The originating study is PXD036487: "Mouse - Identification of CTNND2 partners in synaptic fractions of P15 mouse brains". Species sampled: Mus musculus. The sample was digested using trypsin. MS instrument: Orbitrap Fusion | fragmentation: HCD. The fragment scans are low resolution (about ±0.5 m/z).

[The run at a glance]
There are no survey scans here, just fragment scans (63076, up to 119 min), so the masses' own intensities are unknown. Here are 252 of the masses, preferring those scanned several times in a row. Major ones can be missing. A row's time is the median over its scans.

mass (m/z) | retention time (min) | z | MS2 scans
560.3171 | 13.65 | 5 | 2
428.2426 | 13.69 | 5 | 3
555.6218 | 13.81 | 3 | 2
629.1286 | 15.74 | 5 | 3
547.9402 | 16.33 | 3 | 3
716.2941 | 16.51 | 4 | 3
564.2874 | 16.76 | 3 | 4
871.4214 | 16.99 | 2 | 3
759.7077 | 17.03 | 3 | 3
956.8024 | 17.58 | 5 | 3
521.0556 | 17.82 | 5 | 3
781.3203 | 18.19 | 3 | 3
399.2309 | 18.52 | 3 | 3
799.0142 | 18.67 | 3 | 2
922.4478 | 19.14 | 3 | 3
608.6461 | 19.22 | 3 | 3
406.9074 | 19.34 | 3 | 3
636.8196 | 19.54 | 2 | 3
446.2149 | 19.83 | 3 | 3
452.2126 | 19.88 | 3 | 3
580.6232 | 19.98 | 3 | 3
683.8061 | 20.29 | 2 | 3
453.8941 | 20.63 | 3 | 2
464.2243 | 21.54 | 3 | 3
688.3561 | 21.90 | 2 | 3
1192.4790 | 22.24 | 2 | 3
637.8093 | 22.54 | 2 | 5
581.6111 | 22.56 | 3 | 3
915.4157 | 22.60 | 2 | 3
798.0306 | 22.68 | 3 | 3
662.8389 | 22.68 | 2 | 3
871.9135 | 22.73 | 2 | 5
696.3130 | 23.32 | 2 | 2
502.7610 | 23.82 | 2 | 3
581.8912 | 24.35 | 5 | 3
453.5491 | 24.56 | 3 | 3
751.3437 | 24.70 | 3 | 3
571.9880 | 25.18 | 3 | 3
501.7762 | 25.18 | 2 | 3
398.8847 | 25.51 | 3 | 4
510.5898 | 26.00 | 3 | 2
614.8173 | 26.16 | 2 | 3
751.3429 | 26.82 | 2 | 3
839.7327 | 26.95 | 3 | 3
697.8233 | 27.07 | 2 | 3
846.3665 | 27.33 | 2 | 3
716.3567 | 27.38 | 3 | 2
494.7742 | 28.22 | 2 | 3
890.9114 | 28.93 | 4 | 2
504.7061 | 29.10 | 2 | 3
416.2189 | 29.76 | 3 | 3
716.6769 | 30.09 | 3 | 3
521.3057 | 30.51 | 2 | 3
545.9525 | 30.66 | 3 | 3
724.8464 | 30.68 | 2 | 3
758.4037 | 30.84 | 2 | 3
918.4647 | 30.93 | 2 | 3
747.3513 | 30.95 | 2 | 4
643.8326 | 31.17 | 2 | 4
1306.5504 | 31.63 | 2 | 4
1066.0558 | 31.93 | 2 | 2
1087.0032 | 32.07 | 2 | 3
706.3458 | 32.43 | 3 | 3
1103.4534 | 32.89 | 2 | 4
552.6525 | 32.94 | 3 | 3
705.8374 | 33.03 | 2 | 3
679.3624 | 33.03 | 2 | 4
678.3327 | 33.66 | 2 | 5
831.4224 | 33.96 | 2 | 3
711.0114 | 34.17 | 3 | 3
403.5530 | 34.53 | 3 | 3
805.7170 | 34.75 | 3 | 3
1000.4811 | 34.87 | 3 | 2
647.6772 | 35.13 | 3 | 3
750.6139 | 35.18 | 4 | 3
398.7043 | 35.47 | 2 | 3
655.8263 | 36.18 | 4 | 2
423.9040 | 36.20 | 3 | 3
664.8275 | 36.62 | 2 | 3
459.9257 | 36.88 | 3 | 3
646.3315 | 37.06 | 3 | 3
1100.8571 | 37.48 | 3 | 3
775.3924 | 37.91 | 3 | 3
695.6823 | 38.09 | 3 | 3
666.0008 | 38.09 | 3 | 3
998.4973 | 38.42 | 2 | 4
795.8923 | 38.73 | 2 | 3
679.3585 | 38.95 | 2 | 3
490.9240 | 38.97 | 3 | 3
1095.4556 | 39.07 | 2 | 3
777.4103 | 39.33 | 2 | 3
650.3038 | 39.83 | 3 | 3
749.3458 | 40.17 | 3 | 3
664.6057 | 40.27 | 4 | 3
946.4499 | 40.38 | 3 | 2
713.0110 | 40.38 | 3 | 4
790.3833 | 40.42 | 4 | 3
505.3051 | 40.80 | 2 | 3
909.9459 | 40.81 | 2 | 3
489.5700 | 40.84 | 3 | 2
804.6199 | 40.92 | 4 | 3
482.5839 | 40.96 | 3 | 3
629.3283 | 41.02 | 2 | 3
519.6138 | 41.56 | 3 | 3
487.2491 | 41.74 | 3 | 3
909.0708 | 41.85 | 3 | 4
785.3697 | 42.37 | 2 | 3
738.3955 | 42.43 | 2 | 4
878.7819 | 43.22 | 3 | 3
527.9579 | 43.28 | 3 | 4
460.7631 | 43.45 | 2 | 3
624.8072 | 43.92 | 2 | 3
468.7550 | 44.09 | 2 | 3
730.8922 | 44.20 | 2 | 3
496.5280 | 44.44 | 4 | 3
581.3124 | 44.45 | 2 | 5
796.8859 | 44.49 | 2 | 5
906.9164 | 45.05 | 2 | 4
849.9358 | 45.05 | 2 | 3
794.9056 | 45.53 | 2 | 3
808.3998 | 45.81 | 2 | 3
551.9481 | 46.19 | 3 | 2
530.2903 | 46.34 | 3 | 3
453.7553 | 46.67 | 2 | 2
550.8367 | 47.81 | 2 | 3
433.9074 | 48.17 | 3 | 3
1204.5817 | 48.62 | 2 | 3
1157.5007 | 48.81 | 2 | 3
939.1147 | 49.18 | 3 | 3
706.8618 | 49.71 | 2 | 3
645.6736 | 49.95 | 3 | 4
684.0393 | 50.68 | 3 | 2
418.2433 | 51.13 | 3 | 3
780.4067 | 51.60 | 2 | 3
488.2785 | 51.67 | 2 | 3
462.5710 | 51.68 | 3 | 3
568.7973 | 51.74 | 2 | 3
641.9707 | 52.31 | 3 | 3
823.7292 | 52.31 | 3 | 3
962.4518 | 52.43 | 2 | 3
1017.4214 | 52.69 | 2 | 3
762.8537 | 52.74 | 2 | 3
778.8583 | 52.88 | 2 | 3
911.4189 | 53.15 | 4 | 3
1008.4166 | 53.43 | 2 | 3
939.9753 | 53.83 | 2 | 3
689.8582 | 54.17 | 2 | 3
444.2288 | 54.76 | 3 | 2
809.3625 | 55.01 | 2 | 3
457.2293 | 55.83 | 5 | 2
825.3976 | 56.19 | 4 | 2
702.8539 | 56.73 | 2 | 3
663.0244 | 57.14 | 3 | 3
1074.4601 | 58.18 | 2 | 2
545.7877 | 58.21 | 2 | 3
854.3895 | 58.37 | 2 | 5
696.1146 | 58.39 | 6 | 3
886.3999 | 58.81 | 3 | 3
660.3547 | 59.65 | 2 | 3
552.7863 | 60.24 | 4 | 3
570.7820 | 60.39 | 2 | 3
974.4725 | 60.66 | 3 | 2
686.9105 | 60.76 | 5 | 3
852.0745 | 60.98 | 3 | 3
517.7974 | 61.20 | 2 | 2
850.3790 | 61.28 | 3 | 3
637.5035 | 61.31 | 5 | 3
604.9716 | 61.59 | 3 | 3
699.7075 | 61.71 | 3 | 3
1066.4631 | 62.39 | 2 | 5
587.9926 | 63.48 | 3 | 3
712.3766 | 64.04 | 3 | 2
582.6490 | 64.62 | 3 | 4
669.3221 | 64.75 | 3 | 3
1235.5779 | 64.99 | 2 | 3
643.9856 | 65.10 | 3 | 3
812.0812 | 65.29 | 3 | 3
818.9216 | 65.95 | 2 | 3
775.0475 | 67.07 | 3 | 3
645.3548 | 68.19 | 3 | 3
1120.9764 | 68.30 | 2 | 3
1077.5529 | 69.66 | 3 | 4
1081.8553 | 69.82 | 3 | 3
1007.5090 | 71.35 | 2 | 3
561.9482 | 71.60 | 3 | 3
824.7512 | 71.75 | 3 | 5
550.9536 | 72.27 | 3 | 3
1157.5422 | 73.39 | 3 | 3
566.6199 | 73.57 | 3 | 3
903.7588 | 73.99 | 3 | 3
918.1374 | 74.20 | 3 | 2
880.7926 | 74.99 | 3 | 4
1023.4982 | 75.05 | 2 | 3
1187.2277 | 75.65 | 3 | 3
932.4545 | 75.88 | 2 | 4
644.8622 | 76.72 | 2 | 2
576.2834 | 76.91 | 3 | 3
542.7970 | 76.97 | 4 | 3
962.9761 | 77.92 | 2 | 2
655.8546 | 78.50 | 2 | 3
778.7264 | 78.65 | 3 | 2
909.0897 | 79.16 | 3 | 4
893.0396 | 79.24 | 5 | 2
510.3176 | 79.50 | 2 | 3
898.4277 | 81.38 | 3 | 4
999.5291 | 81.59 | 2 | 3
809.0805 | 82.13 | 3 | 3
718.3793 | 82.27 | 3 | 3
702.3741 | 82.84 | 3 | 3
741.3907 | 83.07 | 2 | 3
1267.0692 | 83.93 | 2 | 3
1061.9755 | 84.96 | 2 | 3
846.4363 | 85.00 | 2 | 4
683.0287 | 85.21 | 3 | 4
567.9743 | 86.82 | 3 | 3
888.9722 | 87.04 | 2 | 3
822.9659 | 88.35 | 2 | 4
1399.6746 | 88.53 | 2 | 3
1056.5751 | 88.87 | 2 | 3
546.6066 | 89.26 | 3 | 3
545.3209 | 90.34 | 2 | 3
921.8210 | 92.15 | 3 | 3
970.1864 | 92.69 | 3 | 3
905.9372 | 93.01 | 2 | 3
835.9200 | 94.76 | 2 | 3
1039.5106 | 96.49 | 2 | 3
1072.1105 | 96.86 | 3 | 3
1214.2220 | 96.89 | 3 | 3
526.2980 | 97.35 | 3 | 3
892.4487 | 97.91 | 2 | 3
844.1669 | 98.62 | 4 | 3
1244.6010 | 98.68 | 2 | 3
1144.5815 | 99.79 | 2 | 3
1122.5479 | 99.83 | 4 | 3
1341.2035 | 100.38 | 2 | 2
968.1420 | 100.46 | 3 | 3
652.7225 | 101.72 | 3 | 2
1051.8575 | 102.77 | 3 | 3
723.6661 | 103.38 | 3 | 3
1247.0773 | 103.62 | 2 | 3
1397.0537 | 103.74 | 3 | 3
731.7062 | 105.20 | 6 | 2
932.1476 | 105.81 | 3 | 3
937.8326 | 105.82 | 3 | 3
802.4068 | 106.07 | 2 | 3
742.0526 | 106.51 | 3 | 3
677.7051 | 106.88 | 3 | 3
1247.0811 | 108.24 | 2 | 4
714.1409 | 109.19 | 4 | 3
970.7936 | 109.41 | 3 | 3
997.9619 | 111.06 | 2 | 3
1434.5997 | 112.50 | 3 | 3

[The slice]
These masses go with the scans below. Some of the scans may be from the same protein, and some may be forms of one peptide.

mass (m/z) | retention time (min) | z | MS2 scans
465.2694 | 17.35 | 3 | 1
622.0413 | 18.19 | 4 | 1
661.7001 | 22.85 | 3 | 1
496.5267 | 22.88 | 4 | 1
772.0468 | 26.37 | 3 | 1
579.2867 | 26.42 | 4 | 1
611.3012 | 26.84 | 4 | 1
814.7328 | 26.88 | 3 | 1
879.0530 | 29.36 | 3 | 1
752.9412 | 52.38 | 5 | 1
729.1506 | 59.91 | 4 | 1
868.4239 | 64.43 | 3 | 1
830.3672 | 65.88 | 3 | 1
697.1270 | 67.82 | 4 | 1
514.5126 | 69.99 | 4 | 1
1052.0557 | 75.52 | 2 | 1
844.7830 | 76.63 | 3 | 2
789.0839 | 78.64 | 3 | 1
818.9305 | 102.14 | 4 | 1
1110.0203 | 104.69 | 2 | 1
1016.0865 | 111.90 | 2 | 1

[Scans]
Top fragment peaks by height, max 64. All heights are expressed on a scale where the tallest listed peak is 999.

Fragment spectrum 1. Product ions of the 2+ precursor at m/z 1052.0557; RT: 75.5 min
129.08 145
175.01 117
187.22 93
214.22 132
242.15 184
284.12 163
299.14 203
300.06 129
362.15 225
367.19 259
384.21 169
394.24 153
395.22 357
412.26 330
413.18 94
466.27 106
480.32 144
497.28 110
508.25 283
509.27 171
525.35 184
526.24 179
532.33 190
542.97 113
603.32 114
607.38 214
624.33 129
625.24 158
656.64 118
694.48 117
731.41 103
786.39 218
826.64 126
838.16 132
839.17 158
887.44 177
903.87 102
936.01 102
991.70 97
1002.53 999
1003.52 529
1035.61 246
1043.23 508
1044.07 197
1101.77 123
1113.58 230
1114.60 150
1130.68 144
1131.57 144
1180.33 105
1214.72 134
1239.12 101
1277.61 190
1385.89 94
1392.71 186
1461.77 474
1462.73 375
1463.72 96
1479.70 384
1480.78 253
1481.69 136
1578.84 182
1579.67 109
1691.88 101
Call: QLGIIVSDFQPSSQAGLSQK
Estimated confidence: confident
From: Mediator of RNA polymerase II transcription subunit 10 (Med10, Q9CXU0)
Ion assignments:
129.08: y_1-H2O
214.22: a_2
242.15: b_2
299.14: b_3
362.15: y_3
384.21: a_4
394.24: b_4-H2O
395.22: b_4-NH3
412.26: b_4
413.18: b_4 isotope
497.28: a_5
508.25: b_5-NH3
525.35: b_5
532.33: y_5
603.32: y_6
607.38: b_6-NH3
624.33: b_6
694.48: b_7-NH3
731.41: y_7
887.44: y_9-H2O
1002.53: y_10
1003.52: y_10 isotope
1043.23: precursor-H2O²⁺
1113.58: y_11-NH3
1114.60: y_11-NH3 isotope
1130.68: y_11
1277.61: y_12
1392.71: y_13
1479.70: y_14
1480.78: y_14 isotope
1578.84: y_15
1579.67: y_15 isotope
1691.88: y_16

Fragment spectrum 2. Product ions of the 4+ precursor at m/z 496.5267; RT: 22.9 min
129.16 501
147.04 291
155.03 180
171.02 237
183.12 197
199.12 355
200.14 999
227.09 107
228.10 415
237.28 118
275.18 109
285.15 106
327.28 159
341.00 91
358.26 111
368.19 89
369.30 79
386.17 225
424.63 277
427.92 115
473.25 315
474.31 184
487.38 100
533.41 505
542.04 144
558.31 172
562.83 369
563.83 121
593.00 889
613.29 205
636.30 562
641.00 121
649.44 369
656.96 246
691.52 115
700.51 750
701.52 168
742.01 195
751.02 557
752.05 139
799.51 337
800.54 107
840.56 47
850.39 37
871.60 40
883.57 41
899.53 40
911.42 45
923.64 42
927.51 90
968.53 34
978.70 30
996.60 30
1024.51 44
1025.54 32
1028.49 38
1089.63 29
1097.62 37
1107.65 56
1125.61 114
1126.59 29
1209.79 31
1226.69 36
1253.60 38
Call: NLGTPTSSTPRPSITPTKK
Estimated confidence: confident
From: Phospholipid transfer protein C2CD2L (C2cd2l, Q80X80)
Ion assignments:
129.16: y_1-H2O
147.04: y_1
200.14: a_2
228.10: b_2
237.28: y_4²⁺
275.18: y_2
285.15: b_3
358.26: y_3-H2O or a_4
368.19: b_4-H2O
386.17: b_4
473.25: y_4
533.41: y_15³⁺
562.83: y_10²⁺
613.29: y_11²⁺ or b_18³⁺
656.96: y_12²⁺
691.52: y_13-H2O²⁺
700.51: y_13²⁺
742.01: y_14-H2O²⁺
751.02: y_14²⁺
799.51: y_15²⁺
850.39: y_16²⁺
871.60: y_8
1107.65: y_10-NH3
1209.79: b_12

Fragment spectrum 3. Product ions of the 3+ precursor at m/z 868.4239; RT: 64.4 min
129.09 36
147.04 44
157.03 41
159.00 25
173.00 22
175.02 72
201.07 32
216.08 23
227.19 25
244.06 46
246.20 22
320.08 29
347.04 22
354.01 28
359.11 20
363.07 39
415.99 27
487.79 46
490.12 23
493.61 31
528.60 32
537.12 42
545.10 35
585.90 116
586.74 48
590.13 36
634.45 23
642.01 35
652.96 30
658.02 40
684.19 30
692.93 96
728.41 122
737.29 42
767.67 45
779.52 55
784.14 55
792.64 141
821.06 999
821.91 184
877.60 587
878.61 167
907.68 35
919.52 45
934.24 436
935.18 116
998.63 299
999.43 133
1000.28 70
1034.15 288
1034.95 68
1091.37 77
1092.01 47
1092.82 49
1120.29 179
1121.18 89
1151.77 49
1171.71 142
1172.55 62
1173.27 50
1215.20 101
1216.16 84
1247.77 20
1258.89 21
Call: SSSCGDAELLGQATLPVGSPSRPMSR
Estimated confidence: confident
From: Phospholipid transfer protein C2CD2L (C2cd2l, Q80X80)
Ion assignments:
147.04: a_2
347.04: b_4-H2O
487.79: y_9²⁺
490.12: y_4
537.12: b_6
585.90: y_11²⁺
590.13: b_7-H2O
692.93: y_13²⁺
728.41: y_14²⁺ or y_21³⁺
737.29: b_8
792.64: y_15²⁺
821.06: y_16²⁺
877.60: y_17²⁺
934.24: y_18²⁺
998.63: y_19²⁺
1034.15: y_20²⁺
1120.29: y_22²⁺
1171.71: b_24²⁺ or y_23²⁺
1215.20: y_24²⁺ or b_25²⁺
1258.89: y_25²⁺

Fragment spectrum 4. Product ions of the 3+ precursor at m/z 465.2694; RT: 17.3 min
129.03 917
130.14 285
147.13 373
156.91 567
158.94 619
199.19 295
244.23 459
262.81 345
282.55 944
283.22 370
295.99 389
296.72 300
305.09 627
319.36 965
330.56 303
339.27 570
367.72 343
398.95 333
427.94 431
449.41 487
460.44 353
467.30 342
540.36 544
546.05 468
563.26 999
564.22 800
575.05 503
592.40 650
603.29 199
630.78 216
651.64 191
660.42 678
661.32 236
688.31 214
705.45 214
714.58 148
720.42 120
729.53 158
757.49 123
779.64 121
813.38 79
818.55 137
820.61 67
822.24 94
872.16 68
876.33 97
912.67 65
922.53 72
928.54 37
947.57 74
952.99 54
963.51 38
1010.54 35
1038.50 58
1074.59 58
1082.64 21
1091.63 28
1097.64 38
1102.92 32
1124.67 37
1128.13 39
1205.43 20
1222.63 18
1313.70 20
Call: IGGKSPPPPPPPPR
Estimated confidence: probable
From: Sickle tail protein (Skt, A2AQ25)
Ion assignments:
319.36: b_7²⁺
367.72: b_8²⁺
427.94: y_8²⁺
540.36: b_6
563.26: y_5
603.29: y_12-H2O²⁺
660.42: y_6
661.32: y_6 isotope
757.49: y_7
813.38: b_9-H2O
928.54: b_10
1038.50: y_10

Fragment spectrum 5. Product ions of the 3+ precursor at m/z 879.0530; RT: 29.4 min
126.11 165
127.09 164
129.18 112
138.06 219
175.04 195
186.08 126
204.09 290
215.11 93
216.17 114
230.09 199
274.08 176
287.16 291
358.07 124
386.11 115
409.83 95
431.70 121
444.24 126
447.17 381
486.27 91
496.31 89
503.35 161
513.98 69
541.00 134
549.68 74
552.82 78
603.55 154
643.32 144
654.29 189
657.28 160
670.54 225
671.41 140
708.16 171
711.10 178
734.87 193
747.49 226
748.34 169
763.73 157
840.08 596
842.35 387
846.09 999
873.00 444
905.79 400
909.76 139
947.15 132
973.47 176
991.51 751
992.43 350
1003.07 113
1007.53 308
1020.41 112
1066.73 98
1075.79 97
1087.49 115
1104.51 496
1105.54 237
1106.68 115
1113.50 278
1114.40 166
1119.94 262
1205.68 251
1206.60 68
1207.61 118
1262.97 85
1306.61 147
Call: unassigned

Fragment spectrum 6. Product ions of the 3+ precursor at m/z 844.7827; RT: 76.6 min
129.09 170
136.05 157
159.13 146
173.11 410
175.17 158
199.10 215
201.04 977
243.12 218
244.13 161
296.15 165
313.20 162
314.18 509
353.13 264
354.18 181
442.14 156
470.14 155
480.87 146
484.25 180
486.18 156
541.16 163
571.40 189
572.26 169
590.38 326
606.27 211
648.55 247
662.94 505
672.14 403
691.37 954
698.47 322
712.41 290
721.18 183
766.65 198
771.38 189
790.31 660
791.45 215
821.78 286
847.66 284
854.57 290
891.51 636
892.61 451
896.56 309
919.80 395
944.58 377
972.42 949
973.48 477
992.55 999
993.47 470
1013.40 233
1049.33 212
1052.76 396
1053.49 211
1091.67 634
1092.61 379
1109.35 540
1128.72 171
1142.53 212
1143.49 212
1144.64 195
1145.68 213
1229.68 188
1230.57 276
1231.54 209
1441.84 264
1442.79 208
Call: IELDRTIMPDGTVVTTVTTVQSR
Estimated confidence: confident
From: Phospholipid transfer protein C2CD2L (C2cd2l, Q80X80)
Ion assignments:
175.17: y_1
243.12: b_2
314.18: b_5²⁺
590.38: y_5
662.94: b_12-H2O²⁺
672.14: b_12²⁺
691.37: y_6
712.41: b_13-H2O²⁺
771.38: b_14²⁺
790.31: y_7
791.45: y_7 isotope
821.78: b_15²⁺
891.51: y_8
892.61: y_8 isotope
944.58: a_8 or y_18-H2O²⁺
972.42: b_18²⁺ or b_8
992.55: y_9
993.47: y_9 isotope
1091.67: y_10
1092.61: y_10 isotope
1145.68: y_21²⁺
1441.84: b_13
1442.79: b_13 isotope

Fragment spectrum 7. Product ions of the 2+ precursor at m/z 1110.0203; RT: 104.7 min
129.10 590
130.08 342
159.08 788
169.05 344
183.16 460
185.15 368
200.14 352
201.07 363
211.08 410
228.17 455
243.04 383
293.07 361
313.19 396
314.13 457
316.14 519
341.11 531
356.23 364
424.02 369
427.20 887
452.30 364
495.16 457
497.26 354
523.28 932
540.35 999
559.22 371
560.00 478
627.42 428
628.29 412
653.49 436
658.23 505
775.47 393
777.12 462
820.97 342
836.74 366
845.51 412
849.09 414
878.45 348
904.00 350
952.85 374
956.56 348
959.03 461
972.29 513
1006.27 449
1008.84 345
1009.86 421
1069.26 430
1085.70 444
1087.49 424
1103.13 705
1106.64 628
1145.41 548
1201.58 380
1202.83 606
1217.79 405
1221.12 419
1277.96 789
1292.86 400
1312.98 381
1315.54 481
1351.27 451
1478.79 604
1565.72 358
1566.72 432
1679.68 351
Call: LAQNILSYLDMKSDEWEY as its M+1 isotope
Estimated confidence: confident
From: BAG family molecular chaperone regulator 5 (Bag5, Q8CI32)
Ion assignments:
159.08: imm(W)
185.15: b_2
313.19: b_3
427.20: b_4
497.26: y_3
523.28: b_5-NH3
540.35: b_5
653.49: b_6
658.23: y_10²⁺
956.56: y_7
1087.49: y_8
1315.54: y_10
1478.79: y_11
1565.72: y_12
1566.72: y_12 isotope

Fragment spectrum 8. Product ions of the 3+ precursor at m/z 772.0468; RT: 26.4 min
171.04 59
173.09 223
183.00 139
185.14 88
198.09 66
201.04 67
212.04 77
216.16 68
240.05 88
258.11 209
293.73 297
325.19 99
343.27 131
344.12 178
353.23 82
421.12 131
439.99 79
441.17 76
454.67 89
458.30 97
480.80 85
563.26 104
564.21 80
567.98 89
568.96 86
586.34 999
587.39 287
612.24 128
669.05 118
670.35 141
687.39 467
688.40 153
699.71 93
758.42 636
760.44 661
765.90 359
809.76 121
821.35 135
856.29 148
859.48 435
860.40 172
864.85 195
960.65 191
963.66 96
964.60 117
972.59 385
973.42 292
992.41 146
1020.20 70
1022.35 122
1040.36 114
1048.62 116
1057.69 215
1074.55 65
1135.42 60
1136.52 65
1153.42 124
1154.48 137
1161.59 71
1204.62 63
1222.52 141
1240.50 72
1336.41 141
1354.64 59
Call: EAGLSQSHDDLSNTTATPSVRK
Estimated confidence: confident
From: Phospholipid transfer protein C2CD2L (C2cd2l, Q80X80)
Ion assignments:
173.09: a_2
183.00: b_2-H2O
201.04: b_2
240.05: b_3-H2O
258.11: b_3
293.73: y_5²⁺ or b_6²⁺
344.12: y_6²⁺
353.23: b_4-H2O
458.30: b_5
480.80: y_9²⁺
586.34: y_5
587.39: y_5 isotope
612.24: b_12-NH3²⁺ or b_12-H2O²⁺
670.35: y_6-NH3
687.39: y_6
688.40: y_6 isotope
758.42: y_7
765.90: precursor-H2O³⁺
821.35: y_15²⁺
859.48: y_8
860.40: y_8 isotope
864.85: b_17²⁺ or y_16²⁺
960.65: y_9
963.66: y_18-H2O²⁺
972.59: y_18²⁺
1020.20: y_19-H2O²⁺
1022.35: b_10-H2O
1040.36: b_10
1048.62: y_20-H2O²⁺
1057.69: y_20²⁺
1074.55: y_10
1135.42: b_11-H2O
1136.52: b_11-NH3
1153.42: b_11
1161.59: y_11
1222.52: b_12-H2O
1240.50: b_12
1354.64: b_13

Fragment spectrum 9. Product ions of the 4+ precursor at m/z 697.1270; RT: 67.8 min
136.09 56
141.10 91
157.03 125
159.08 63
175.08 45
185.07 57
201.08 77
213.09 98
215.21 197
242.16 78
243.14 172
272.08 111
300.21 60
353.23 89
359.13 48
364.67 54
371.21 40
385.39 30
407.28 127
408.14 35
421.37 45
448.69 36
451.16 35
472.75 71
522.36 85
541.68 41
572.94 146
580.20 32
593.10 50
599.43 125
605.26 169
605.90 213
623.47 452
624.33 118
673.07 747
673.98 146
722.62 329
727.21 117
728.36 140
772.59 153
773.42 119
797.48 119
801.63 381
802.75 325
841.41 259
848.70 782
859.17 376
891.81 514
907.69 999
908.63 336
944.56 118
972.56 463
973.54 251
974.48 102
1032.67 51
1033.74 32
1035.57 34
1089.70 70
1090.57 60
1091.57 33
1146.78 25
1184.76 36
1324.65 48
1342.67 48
Compared with scan 6, this peptide measures about 253.15 Da heavier. Recurring here: that scan's b_2 and y_1. Shifted by that mass: that scan's y_6 to 944.56 (y_8 here).
Call: IELDRTIMPDGTVVTTVTTVQSRPR
Estimated confidence: confident
From: Phospholipid transfer protein C2CD2L (C2cd2l, Q80X80)
Ion assignments:
157.03: y_1-H2O
175.08: y_1
215.21: a_2
243.14: b_2
272.08: y_2
364.67: b_6²⁺
421.37: b_7²⁺
472.75: y_8²⁺
522.36: y_9²⁺
572.94: y_10²⁺ or y_16³⁺
599.43: a_5 or y_17-H2O³⁺
623.47: y_11²⁺
673.07: y_12²⁺
722.62: y_13²⁺
728.36: b_6
801.63: y_15²⁺
841.41: b_7
848.70: y_23³⁺
859.17: y_16²⁺
891.81: y_24³⁺
907.69: y_17²⁺
944.56: y_8
972.56: b_8
973.54: b_8 isotope
1184.76: b_10
1324.65: b_12-H2O
1342.67: b_12

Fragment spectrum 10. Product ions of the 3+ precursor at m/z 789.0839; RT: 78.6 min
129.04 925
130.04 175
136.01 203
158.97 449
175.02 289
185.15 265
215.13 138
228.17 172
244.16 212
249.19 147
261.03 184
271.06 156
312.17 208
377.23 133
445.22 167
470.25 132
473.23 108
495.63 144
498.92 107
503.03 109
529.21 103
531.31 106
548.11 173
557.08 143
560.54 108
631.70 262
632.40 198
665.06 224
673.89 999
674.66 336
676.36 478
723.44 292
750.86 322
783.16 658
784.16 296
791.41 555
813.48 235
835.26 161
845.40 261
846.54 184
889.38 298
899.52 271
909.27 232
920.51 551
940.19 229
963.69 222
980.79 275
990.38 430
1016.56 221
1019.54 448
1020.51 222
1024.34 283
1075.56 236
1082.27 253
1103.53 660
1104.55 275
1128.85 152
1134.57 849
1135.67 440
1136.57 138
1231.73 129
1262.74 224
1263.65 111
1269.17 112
Call: DSSSTGRVVTLKDVEDGAFLLR
Estimated confidence: confident
From: Sickle tail protein (Skt, A2AQ25)
Ion assignments:
175.02: y_1 or a_2
377.23: b_4
445.22: b_9²⁺
495.63: b_10²⁺
531.31: y_4-NH3
631.70: y_11²⁺
673.89: b_13²⁺
676.36: y_6
723.44: b_14²⁺
750.86: y_21³⁺
783.16: precursor-H2O³⁺
791.41: y_7
845.40: b_16²⁺
889.38: b_9
909.27: b_18²⁺
920.51: y_8
990.38: b_10
1019.54: y_9
1020.51: y_9 isotope
1082.27: y_20²⁺
1103.53: b_11
1104.55: b_11 isotope
1134.57: y_10
1135.67: y_10 isotope
1231.73: b_12
1262.74: y_11
1263.65: y_11 isotope

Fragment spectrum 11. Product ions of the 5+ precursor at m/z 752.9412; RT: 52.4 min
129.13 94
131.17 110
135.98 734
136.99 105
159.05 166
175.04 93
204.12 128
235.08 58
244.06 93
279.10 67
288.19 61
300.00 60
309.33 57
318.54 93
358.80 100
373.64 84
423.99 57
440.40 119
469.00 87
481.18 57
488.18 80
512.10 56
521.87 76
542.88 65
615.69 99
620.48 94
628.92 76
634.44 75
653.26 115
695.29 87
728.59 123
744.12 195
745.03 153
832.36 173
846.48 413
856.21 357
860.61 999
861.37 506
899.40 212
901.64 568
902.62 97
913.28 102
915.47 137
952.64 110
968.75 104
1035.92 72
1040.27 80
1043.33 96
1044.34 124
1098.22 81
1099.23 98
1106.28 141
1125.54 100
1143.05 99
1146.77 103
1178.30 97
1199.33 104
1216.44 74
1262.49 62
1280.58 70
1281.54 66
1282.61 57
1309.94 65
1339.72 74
Call: not identified

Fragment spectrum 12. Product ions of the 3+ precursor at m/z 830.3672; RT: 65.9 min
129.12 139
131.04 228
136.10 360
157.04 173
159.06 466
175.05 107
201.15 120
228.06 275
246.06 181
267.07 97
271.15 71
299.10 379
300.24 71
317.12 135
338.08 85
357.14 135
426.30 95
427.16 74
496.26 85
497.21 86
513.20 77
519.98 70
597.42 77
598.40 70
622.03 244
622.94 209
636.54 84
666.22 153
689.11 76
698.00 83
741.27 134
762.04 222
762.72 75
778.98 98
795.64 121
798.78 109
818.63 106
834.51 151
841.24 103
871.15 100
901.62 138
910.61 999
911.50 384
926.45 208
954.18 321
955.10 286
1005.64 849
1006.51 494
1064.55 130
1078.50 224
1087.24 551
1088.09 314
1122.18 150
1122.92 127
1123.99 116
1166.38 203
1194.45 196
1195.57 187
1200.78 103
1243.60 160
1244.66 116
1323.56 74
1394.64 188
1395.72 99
Call: SASAYCSPSLQAEMHMEQSLYR
Estimated confidence: confident
From: Sickle tail protein (Skt, A2AQ25)
Ion assignments:
131.04: a_2
136.10: imm(Y)
157.04: y_1-H2O
159.06: b_2
175.05: y_1
228.06: b_3-H2O
246.06: b_3
299.10: b_4-H2O
317.12: b_4
338.08: y_2
636.54: y_16³⁺
666.22: y_5
698.00: y_11²⁺
762.04: y_12²⁺
818.63: y_13²⁺
901.62: y_15-H2O²⁺
910.61: y_15²⁺
926.45: y_7
954.18: y_16²⁺
1005.64: y_17²⁺
1087.24: y_18²⁺
1122.92: y_19²⁺
1166.38: b_12 or y_20²⁺
1194.45: y_9
1323.56: y_10
1394.64: y_11
1395.72: y_11 isotope

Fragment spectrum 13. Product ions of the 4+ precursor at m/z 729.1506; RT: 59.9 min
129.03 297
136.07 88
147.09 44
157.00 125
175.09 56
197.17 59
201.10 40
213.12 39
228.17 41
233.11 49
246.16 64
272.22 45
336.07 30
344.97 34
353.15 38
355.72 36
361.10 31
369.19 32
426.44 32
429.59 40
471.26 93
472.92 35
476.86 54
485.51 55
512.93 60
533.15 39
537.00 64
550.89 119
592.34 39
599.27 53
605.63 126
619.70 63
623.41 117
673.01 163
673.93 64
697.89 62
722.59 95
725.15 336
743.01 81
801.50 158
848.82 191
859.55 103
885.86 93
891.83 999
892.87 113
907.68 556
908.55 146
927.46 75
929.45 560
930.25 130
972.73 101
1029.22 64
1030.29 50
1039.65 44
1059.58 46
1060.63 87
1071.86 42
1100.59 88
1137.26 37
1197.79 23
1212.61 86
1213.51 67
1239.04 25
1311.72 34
Against scan 9, this peptide measures about 128.09 Da heavier. The peaks in common include that scan's y_8²⁺, y_11²⁺, y_12²⁺, y_13²⁺, y_15²⁺, y_17²⁺, y_23³⁺ and y_24³⁺. Shifted by that mass: scan 9's b_8 to 1100.59 (b_9 here).
Call: KIELDRTIMPDGTVVTTVTTVQSRPR
Estimated confidence: confident
From: Phospholipid transfer protein C2CD2L (C2cd2l, Q80X80)
Ion assignments:
157.00: y_1-H2O
175.09: y_1
272.22: y_2
353.15: b_3-H2O
472.92: y_8²⁺
550.89: b_9²⁺
605.63: y_17³⁺
623.41: y_11²⁺
673.01: y_12²⁺
722.59: y_13²⁺
801.50: y_15²⁺
848.82: y_23³⁺
885.86: b_16²⁺ or y_24-H2O³⁺
891.83: y_24³⁺
907.68: y_17²⁺
929.45: y_25³⁺
1100.59: b_9
1197.79: b_10

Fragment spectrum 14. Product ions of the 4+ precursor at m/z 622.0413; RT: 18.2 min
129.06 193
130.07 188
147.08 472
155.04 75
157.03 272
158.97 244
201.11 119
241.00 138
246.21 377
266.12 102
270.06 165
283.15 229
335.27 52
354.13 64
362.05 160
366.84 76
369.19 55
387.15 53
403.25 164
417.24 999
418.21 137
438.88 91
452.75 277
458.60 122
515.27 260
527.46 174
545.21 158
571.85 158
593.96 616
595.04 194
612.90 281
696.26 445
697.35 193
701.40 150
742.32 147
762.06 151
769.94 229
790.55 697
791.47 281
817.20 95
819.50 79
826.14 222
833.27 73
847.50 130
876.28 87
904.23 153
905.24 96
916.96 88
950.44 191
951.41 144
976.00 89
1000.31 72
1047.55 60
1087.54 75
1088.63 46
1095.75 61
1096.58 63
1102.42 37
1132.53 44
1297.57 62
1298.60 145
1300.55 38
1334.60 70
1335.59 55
Call: HQEETAHAPGQPLHCSTGSPGDVK as its M+2 isotope
Estimated confidence: confident
From: Sickle tail protein (Skt, A2AQ25)
Ion assignments:
129.06: y_1-H2O
147.08: y_1
246.21: y_2
266.12: b_2
417.24: b_7²⁺
418.21: y_4
452.75: b_8²⁺
515.27: y_5
527.46: y_16³⁺
593.96: b_11²⁺
696.26: b_6
697.35: b_6 isotope
742.32: y_8-H2O or y_15²⁺
790.55: y_16²⁺
826.14: y_17²⁺
833.27: b_7
847.50: y_9
950.44: y_10
951.41: y_10 isotope
976.00: b_19-H2O²⁺
1087.54: y_11
1088.63: y_11 isotope
1297.57: y_13

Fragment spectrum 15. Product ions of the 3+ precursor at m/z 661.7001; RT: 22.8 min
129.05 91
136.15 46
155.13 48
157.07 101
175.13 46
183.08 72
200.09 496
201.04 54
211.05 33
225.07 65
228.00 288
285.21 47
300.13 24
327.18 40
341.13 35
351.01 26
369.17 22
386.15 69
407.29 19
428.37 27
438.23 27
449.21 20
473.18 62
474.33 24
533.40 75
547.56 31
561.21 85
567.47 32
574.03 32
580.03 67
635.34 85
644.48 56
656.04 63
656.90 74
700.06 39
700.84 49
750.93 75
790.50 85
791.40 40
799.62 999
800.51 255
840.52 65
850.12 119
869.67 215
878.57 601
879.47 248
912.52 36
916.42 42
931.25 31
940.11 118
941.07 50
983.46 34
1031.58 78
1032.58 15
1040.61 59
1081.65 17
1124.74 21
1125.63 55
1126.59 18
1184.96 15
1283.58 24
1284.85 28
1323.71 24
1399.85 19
The same neutral mass as scan 2, at another charge and at about the same time. Shared peaks include scan 2's b_2, b_3, b_4, y_4, y_12²⁺, y_14²⁺, y_15²⁺ and y_16²⁺.
Call: NLGTPTSSTPRPSITPTKK
Estimated confidence: confident
From: Phospholipid transfer protein C2CD2L (C2cd2l, Q80X80)
Ion assignments:
129.05: y_1-H2O
200.09: a_2
211.05: b_2-NH3
228.00: b_2
285.21: b_3
369.17: b_4-NH3
386.15: b_4
473.18: y_4
474.33: y_4 isotope
656.90: y_12²⁺
750.93: y_14²⁺
790.50: y_15-H2O²⁺
799.62: y_15²⁺
850.12: y_16²⁺
869.67: y_17-H2O²⁺
878.57: y_17²⁺
1124.74: y_10
1399.85: y_13

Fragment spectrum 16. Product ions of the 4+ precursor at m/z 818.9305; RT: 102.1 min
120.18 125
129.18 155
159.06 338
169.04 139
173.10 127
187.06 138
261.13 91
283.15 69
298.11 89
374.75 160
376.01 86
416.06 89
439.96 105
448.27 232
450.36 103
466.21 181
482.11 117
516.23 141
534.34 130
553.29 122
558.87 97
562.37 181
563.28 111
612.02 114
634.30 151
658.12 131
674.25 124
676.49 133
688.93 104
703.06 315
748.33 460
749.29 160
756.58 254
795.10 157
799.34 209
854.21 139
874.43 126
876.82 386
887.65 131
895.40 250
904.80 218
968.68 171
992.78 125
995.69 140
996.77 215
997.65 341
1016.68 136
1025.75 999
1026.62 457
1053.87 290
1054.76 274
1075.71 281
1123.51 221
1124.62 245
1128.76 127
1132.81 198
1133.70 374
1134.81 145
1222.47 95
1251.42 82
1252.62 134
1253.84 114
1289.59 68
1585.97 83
Call: LHGGTPANFLDVGGGATVQQVTEAFKLITSDK as its M+1 isotope
Estimated confidence: confident
From: Succinate--CoA ligase [ADP-forming] subunit beta, mitochondrial (Sucla2, Q9Z2I9)
Ion assignments:
120.18: imm(F)
374.75: b_8²⁺
448.27: b_9²⁺ or b_5-H2O
450.36: y_4
466.21: b_5
562.37: b_11²⁺
612.02: b_12²⁺
634.30: b_7
676.49: y_6 or y_12²⁺
748.33: b_8
749.29: b_8 isotope
854.21: y_15²⁺
895.40: b_9
904.80: y_16²⁺
968.68: y_18²⁺
1016.68: y_20-H2O²⁺
1025.75: y_20²⁺
1053.87: y_31³⁺
1123.51: b_11
1132.81: y_22²⁺
1222.47: b_12
1252.62: y_11
1289.59: b_26-H2O²⁺

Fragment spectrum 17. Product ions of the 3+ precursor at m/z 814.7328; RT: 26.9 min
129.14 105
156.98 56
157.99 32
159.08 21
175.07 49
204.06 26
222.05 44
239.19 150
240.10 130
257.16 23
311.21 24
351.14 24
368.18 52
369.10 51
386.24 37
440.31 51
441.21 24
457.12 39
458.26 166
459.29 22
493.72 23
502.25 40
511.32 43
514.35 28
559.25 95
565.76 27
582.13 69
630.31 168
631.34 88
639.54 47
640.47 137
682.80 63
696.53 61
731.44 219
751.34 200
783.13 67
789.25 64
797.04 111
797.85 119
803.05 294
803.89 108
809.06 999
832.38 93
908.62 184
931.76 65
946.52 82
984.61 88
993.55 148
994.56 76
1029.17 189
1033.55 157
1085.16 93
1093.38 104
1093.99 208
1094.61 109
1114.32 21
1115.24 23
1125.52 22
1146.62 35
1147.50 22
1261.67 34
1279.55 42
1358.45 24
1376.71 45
Call: QKEAGLSQSHDDLSNTTATPSVR
Estimated confidence: confident
From: Phospholipid transfer protein C2CD2L (C2cd2l, Q80X80)
Ion assignments:
129.14: b_2²⁺
175.07: y_1
239.19: b_2-H2O
368.18: b_3-H2O
386.24: b_3
457.12: b_4
458.26: y_4
459.29: y_4 isotope
514.35: b_5
559.25: y_5
630.31: y_6
731.44: y_7
797.04: b_15-H2O²⁺
809.06: precursor-H2O³⁺
832.38: y_8
908.62: y_17²⁺
946.52: y_9
984.61: y_19-H2O²⁺ or b_19-NH3²⁺
993.55: y_19²⁺
1029.17: y_20²⁺
1033.55: y_10
1085.16: b_21²⁺
1093.99: y_21²⁺
1125.52: b_22-H2O²⁺
1146.62: y_11
1147.50: y_11 isotope
1261.67: y_12
1279.55: b_12-NH3
1376.71: y_13

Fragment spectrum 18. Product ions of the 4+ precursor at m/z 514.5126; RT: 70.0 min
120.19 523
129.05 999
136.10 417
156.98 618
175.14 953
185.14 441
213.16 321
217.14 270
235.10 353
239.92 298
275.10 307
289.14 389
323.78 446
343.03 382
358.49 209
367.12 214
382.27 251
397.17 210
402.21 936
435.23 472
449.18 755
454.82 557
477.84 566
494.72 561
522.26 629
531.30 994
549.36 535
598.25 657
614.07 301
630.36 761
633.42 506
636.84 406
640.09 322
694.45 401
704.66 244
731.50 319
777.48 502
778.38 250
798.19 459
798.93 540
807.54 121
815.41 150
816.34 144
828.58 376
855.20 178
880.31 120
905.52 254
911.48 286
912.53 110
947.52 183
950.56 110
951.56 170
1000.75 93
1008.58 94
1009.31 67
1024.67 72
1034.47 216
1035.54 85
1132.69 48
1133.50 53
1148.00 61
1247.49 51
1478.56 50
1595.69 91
Call: FDHLEEHLEKFVENIR
Estimated confidence: confident
From: Mediator of RNA polymerase II transcription subunit 10 (Med10, Q9CXU0)
Ion assignments:
120.19: imm(F)
175.14: y_1
235.10: a_2
402.21: y_3
454.82: b_7²⁺
531.30: y_4
630.36: y_5
636.84: y_15³⁺
640.09: b_10²⁺
704.66: b_11-H2O²⁺ or b_11-NH3²⁺
777.48: y_6
778.38: y_6 isotope
828.58: y_13²⁺
880.31: a_7
905.52: y_7
1034.47: y_8
1035.54: y_8 isotope
1132.69: b_9-H2O
1133.50: b_9-NH3

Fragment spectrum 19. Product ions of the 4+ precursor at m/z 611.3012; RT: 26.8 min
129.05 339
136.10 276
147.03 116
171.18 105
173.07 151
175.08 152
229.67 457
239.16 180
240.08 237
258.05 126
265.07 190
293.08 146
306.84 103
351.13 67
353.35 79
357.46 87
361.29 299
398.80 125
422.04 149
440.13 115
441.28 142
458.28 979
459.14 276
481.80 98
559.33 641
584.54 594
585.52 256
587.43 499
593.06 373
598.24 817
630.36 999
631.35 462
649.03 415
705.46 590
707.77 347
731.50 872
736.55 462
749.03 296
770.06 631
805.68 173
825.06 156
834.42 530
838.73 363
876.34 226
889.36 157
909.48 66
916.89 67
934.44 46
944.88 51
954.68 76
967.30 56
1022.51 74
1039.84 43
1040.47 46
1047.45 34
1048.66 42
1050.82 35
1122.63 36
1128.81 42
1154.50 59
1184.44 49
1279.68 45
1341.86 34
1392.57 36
Same neutral mass as scan 17, at another charge and at about the same time. Recurring here: scan 17's b_2²⁺, y_1, y_4, y_5, y_6 and y_7.
Call: QKEAGLSQSHDDLSNTTATPSVR
Estimated confidence: confident
From: Phospholipid transfer protein C2CD2L (C2cd2l, Q80X80)
Ion assignments:
129.05: b_2²⁺
175.08: y_1
239.16: b_2-H2O
240.08: b_2-NH3
258.05: b_5²⁺
361.29: y_3
422.04: b_8²⁺
440.13: b_4-NH3 or y_4-H2O
441.28: y_4-NH3
458.28: y_4
459.14: y_4 isotope
559.33: y_5
630.36: y_6
649.03: b_12²⁺
705.46: b_13²⁺
731.50: y_7
749.03: b_14²⁺
805.68: b_15²⁺
1048.66: b_10-H2O
1392.57: b_13-NH3

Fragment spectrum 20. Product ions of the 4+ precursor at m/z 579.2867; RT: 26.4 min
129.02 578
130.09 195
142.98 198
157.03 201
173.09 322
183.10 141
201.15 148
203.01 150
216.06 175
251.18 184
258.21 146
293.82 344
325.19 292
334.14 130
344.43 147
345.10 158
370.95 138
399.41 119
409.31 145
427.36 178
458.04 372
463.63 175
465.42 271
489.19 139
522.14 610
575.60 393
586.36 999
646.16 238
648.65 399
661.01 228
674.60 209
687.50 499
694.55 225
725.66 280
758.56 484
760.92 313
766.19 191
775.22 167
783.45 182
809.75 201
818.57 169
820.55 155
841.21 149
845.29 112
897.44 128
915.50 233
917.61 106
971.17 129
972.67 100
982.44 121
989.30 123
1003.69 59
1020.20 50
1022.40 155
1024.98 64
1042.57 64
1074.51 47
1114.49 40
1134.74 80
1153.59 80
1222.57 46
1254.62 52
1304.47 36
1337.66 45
The same neutral mass as scan 8, at another charge and at about the same time. The peaks in common include that scan's b_2, b_3, b_11, y_6, y_6²⁺, y_7, y_10 and y_18²⁺.
Call: EAGLSQSHDDLSNTTATPSVRK
Estimated confidence: confident
From: Phospholipid transfer protein C2CD2L (C2cd2l, Q80X80)
Ion assignments:
173.09: a_2
183.10: b_2-H2O
201.15: b_2
258.21: b_3
293.82: y_5²⁺ or b_6²⁺
344.43: y_6²⁺
586.36: b_6 or y_5
648.65: y_18³⁺
687.50: y_6
758.56: y_7
897.44: a_9
972.67: y_18²⁺
1020.20: y_19-H2O²⁺
1022.40: b_10-H2O
1074.51: y_10
1153.59: b_11
1222.57: b_12-H2O
1337.66: b_13-NH3

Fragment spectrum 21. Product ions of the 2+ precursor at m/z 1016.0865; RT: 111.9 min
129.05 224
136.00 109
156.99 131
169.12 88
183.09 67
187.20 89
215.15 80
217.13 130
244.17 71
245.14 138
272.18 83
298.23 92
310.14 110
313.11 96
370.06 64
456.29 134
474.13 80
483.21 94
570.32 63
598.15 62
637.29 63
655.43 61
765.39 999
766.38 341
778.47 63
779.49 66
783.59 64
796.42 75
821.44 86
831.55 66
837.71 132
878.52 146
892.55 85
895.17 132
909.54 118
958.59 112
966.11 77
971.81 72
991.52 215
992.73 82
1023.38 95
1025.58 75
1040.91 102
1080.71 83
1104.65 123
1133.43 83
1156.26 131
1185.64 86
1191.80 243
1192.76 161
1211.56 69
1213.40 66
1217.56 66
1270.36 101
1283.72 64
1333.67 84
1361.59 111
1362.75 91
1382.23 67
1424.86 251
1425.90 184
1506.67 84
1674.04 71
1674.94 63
Call: LMIPNTGISLLIPPDAIPR
Estimated confidence: confident
From: Netrin receptor UNC5A (Unc5a, Q8K1S4)
Ion assignments:
217.13: a_2
245.14: b_2
272.18: y_2
456.29: y_4
765.39: y_7
766.38: y_7 isotope
837.71: y_16²⁺
878.52: y_8
909.54: b_9-H2O
991.52: y_9
1104.65: y_10
1191.80: y_11
1192.76: y_11 isotope
1674.04: y_16
1674.94: y_16 isotope

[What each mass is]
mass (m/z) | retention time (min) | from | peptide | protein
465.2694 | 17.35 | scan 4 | IGGKSPPPPPPPPR | Skt
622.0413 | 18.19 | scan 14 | HQEETAHAPGQPLHCSTGSPGDVK as its M+2 isotope | Skt
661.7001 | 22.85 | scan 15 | NLGTPTSSTPRPSITPTKK | C2cd2l
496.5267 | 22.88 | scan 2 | NLGTPTSSTPRPSITPTKK | C2cd2l
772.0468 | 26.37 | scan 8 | EAGLSQSHDDLSNTTATPSVRK | C2cd2l
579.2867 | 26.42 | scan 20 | EAGLSQSHDDLSNTTATPSVRK | C2cd2l
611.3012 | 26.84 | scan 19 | QKEAGLSQSHDDLSNTTATPSVR | C2cd2l
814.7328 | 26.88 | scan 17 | QKEAGLSQSHDDLSNTTATPSVR | C2cd2l
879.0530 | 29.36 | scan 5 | unassigned | -
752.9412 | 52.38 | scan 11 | unassigned | -
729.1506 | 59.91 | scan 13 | KIELDRTIMPDGTVVTTVTTVQSRPR | C2cd2l
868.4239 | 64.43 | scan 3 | SSSCGDAELLGQATLPVGSPSRPMSR | C2cd2l
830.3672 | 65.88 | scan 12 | SASAYCSPSLQAEMHMEQSLYR | Skt
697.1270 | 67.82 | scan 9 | IELDRTIMPDGTVVTTVTTVQSRPR | C2cd2l
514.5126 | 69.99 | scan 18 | FDHLEEHLEKFVENIR | Med10
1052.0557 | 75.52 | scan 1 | QLGIIVSDFQPSSQAGLSQK | Med10
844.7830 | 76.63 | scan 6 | IELDRTIMPDGTVVTTVTTVQSR | C2cd2l
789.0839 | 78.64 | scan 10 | DSSSTGRVVTLKDVEDGAFLLR | Skt
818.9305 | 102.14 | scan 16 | LHGGTPANFLDVGGGATVQQVTEAFKLITSDK as its M+1 isotope | Sucla2
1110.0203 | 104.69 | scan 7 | LAQNILSYLDMKSDEWEY as its M+1 isotope | Bag5
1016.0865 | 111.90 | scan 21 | LMIPNTGISLLIPPDAIPR | Unc5a

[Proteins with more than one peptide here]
- Scans 1 and 18: 2 peptides of Mediator of RNA polymerase II transcription subunit 10 (Med10, Q9CXU0). These scans cover residues 5-40 of its 135 residues.
- Scans 2, 3, 6, 8, 9, 13, 15, 17, 19 and 20: 7 peptides of Phospholipid transfer protein C2CD2L (C2cd2l, Q80X80). These scans cover residues 356-381, 414-457 and 654-677 of its 706 residues.
- Scans 4, 10, 12 and 14: 4 peptides of Sickle tail protein (Skt, A2AQ25). These scans cover residues 431-452, 738-759, 851-874 and 1045-1058 of its 1946 residues.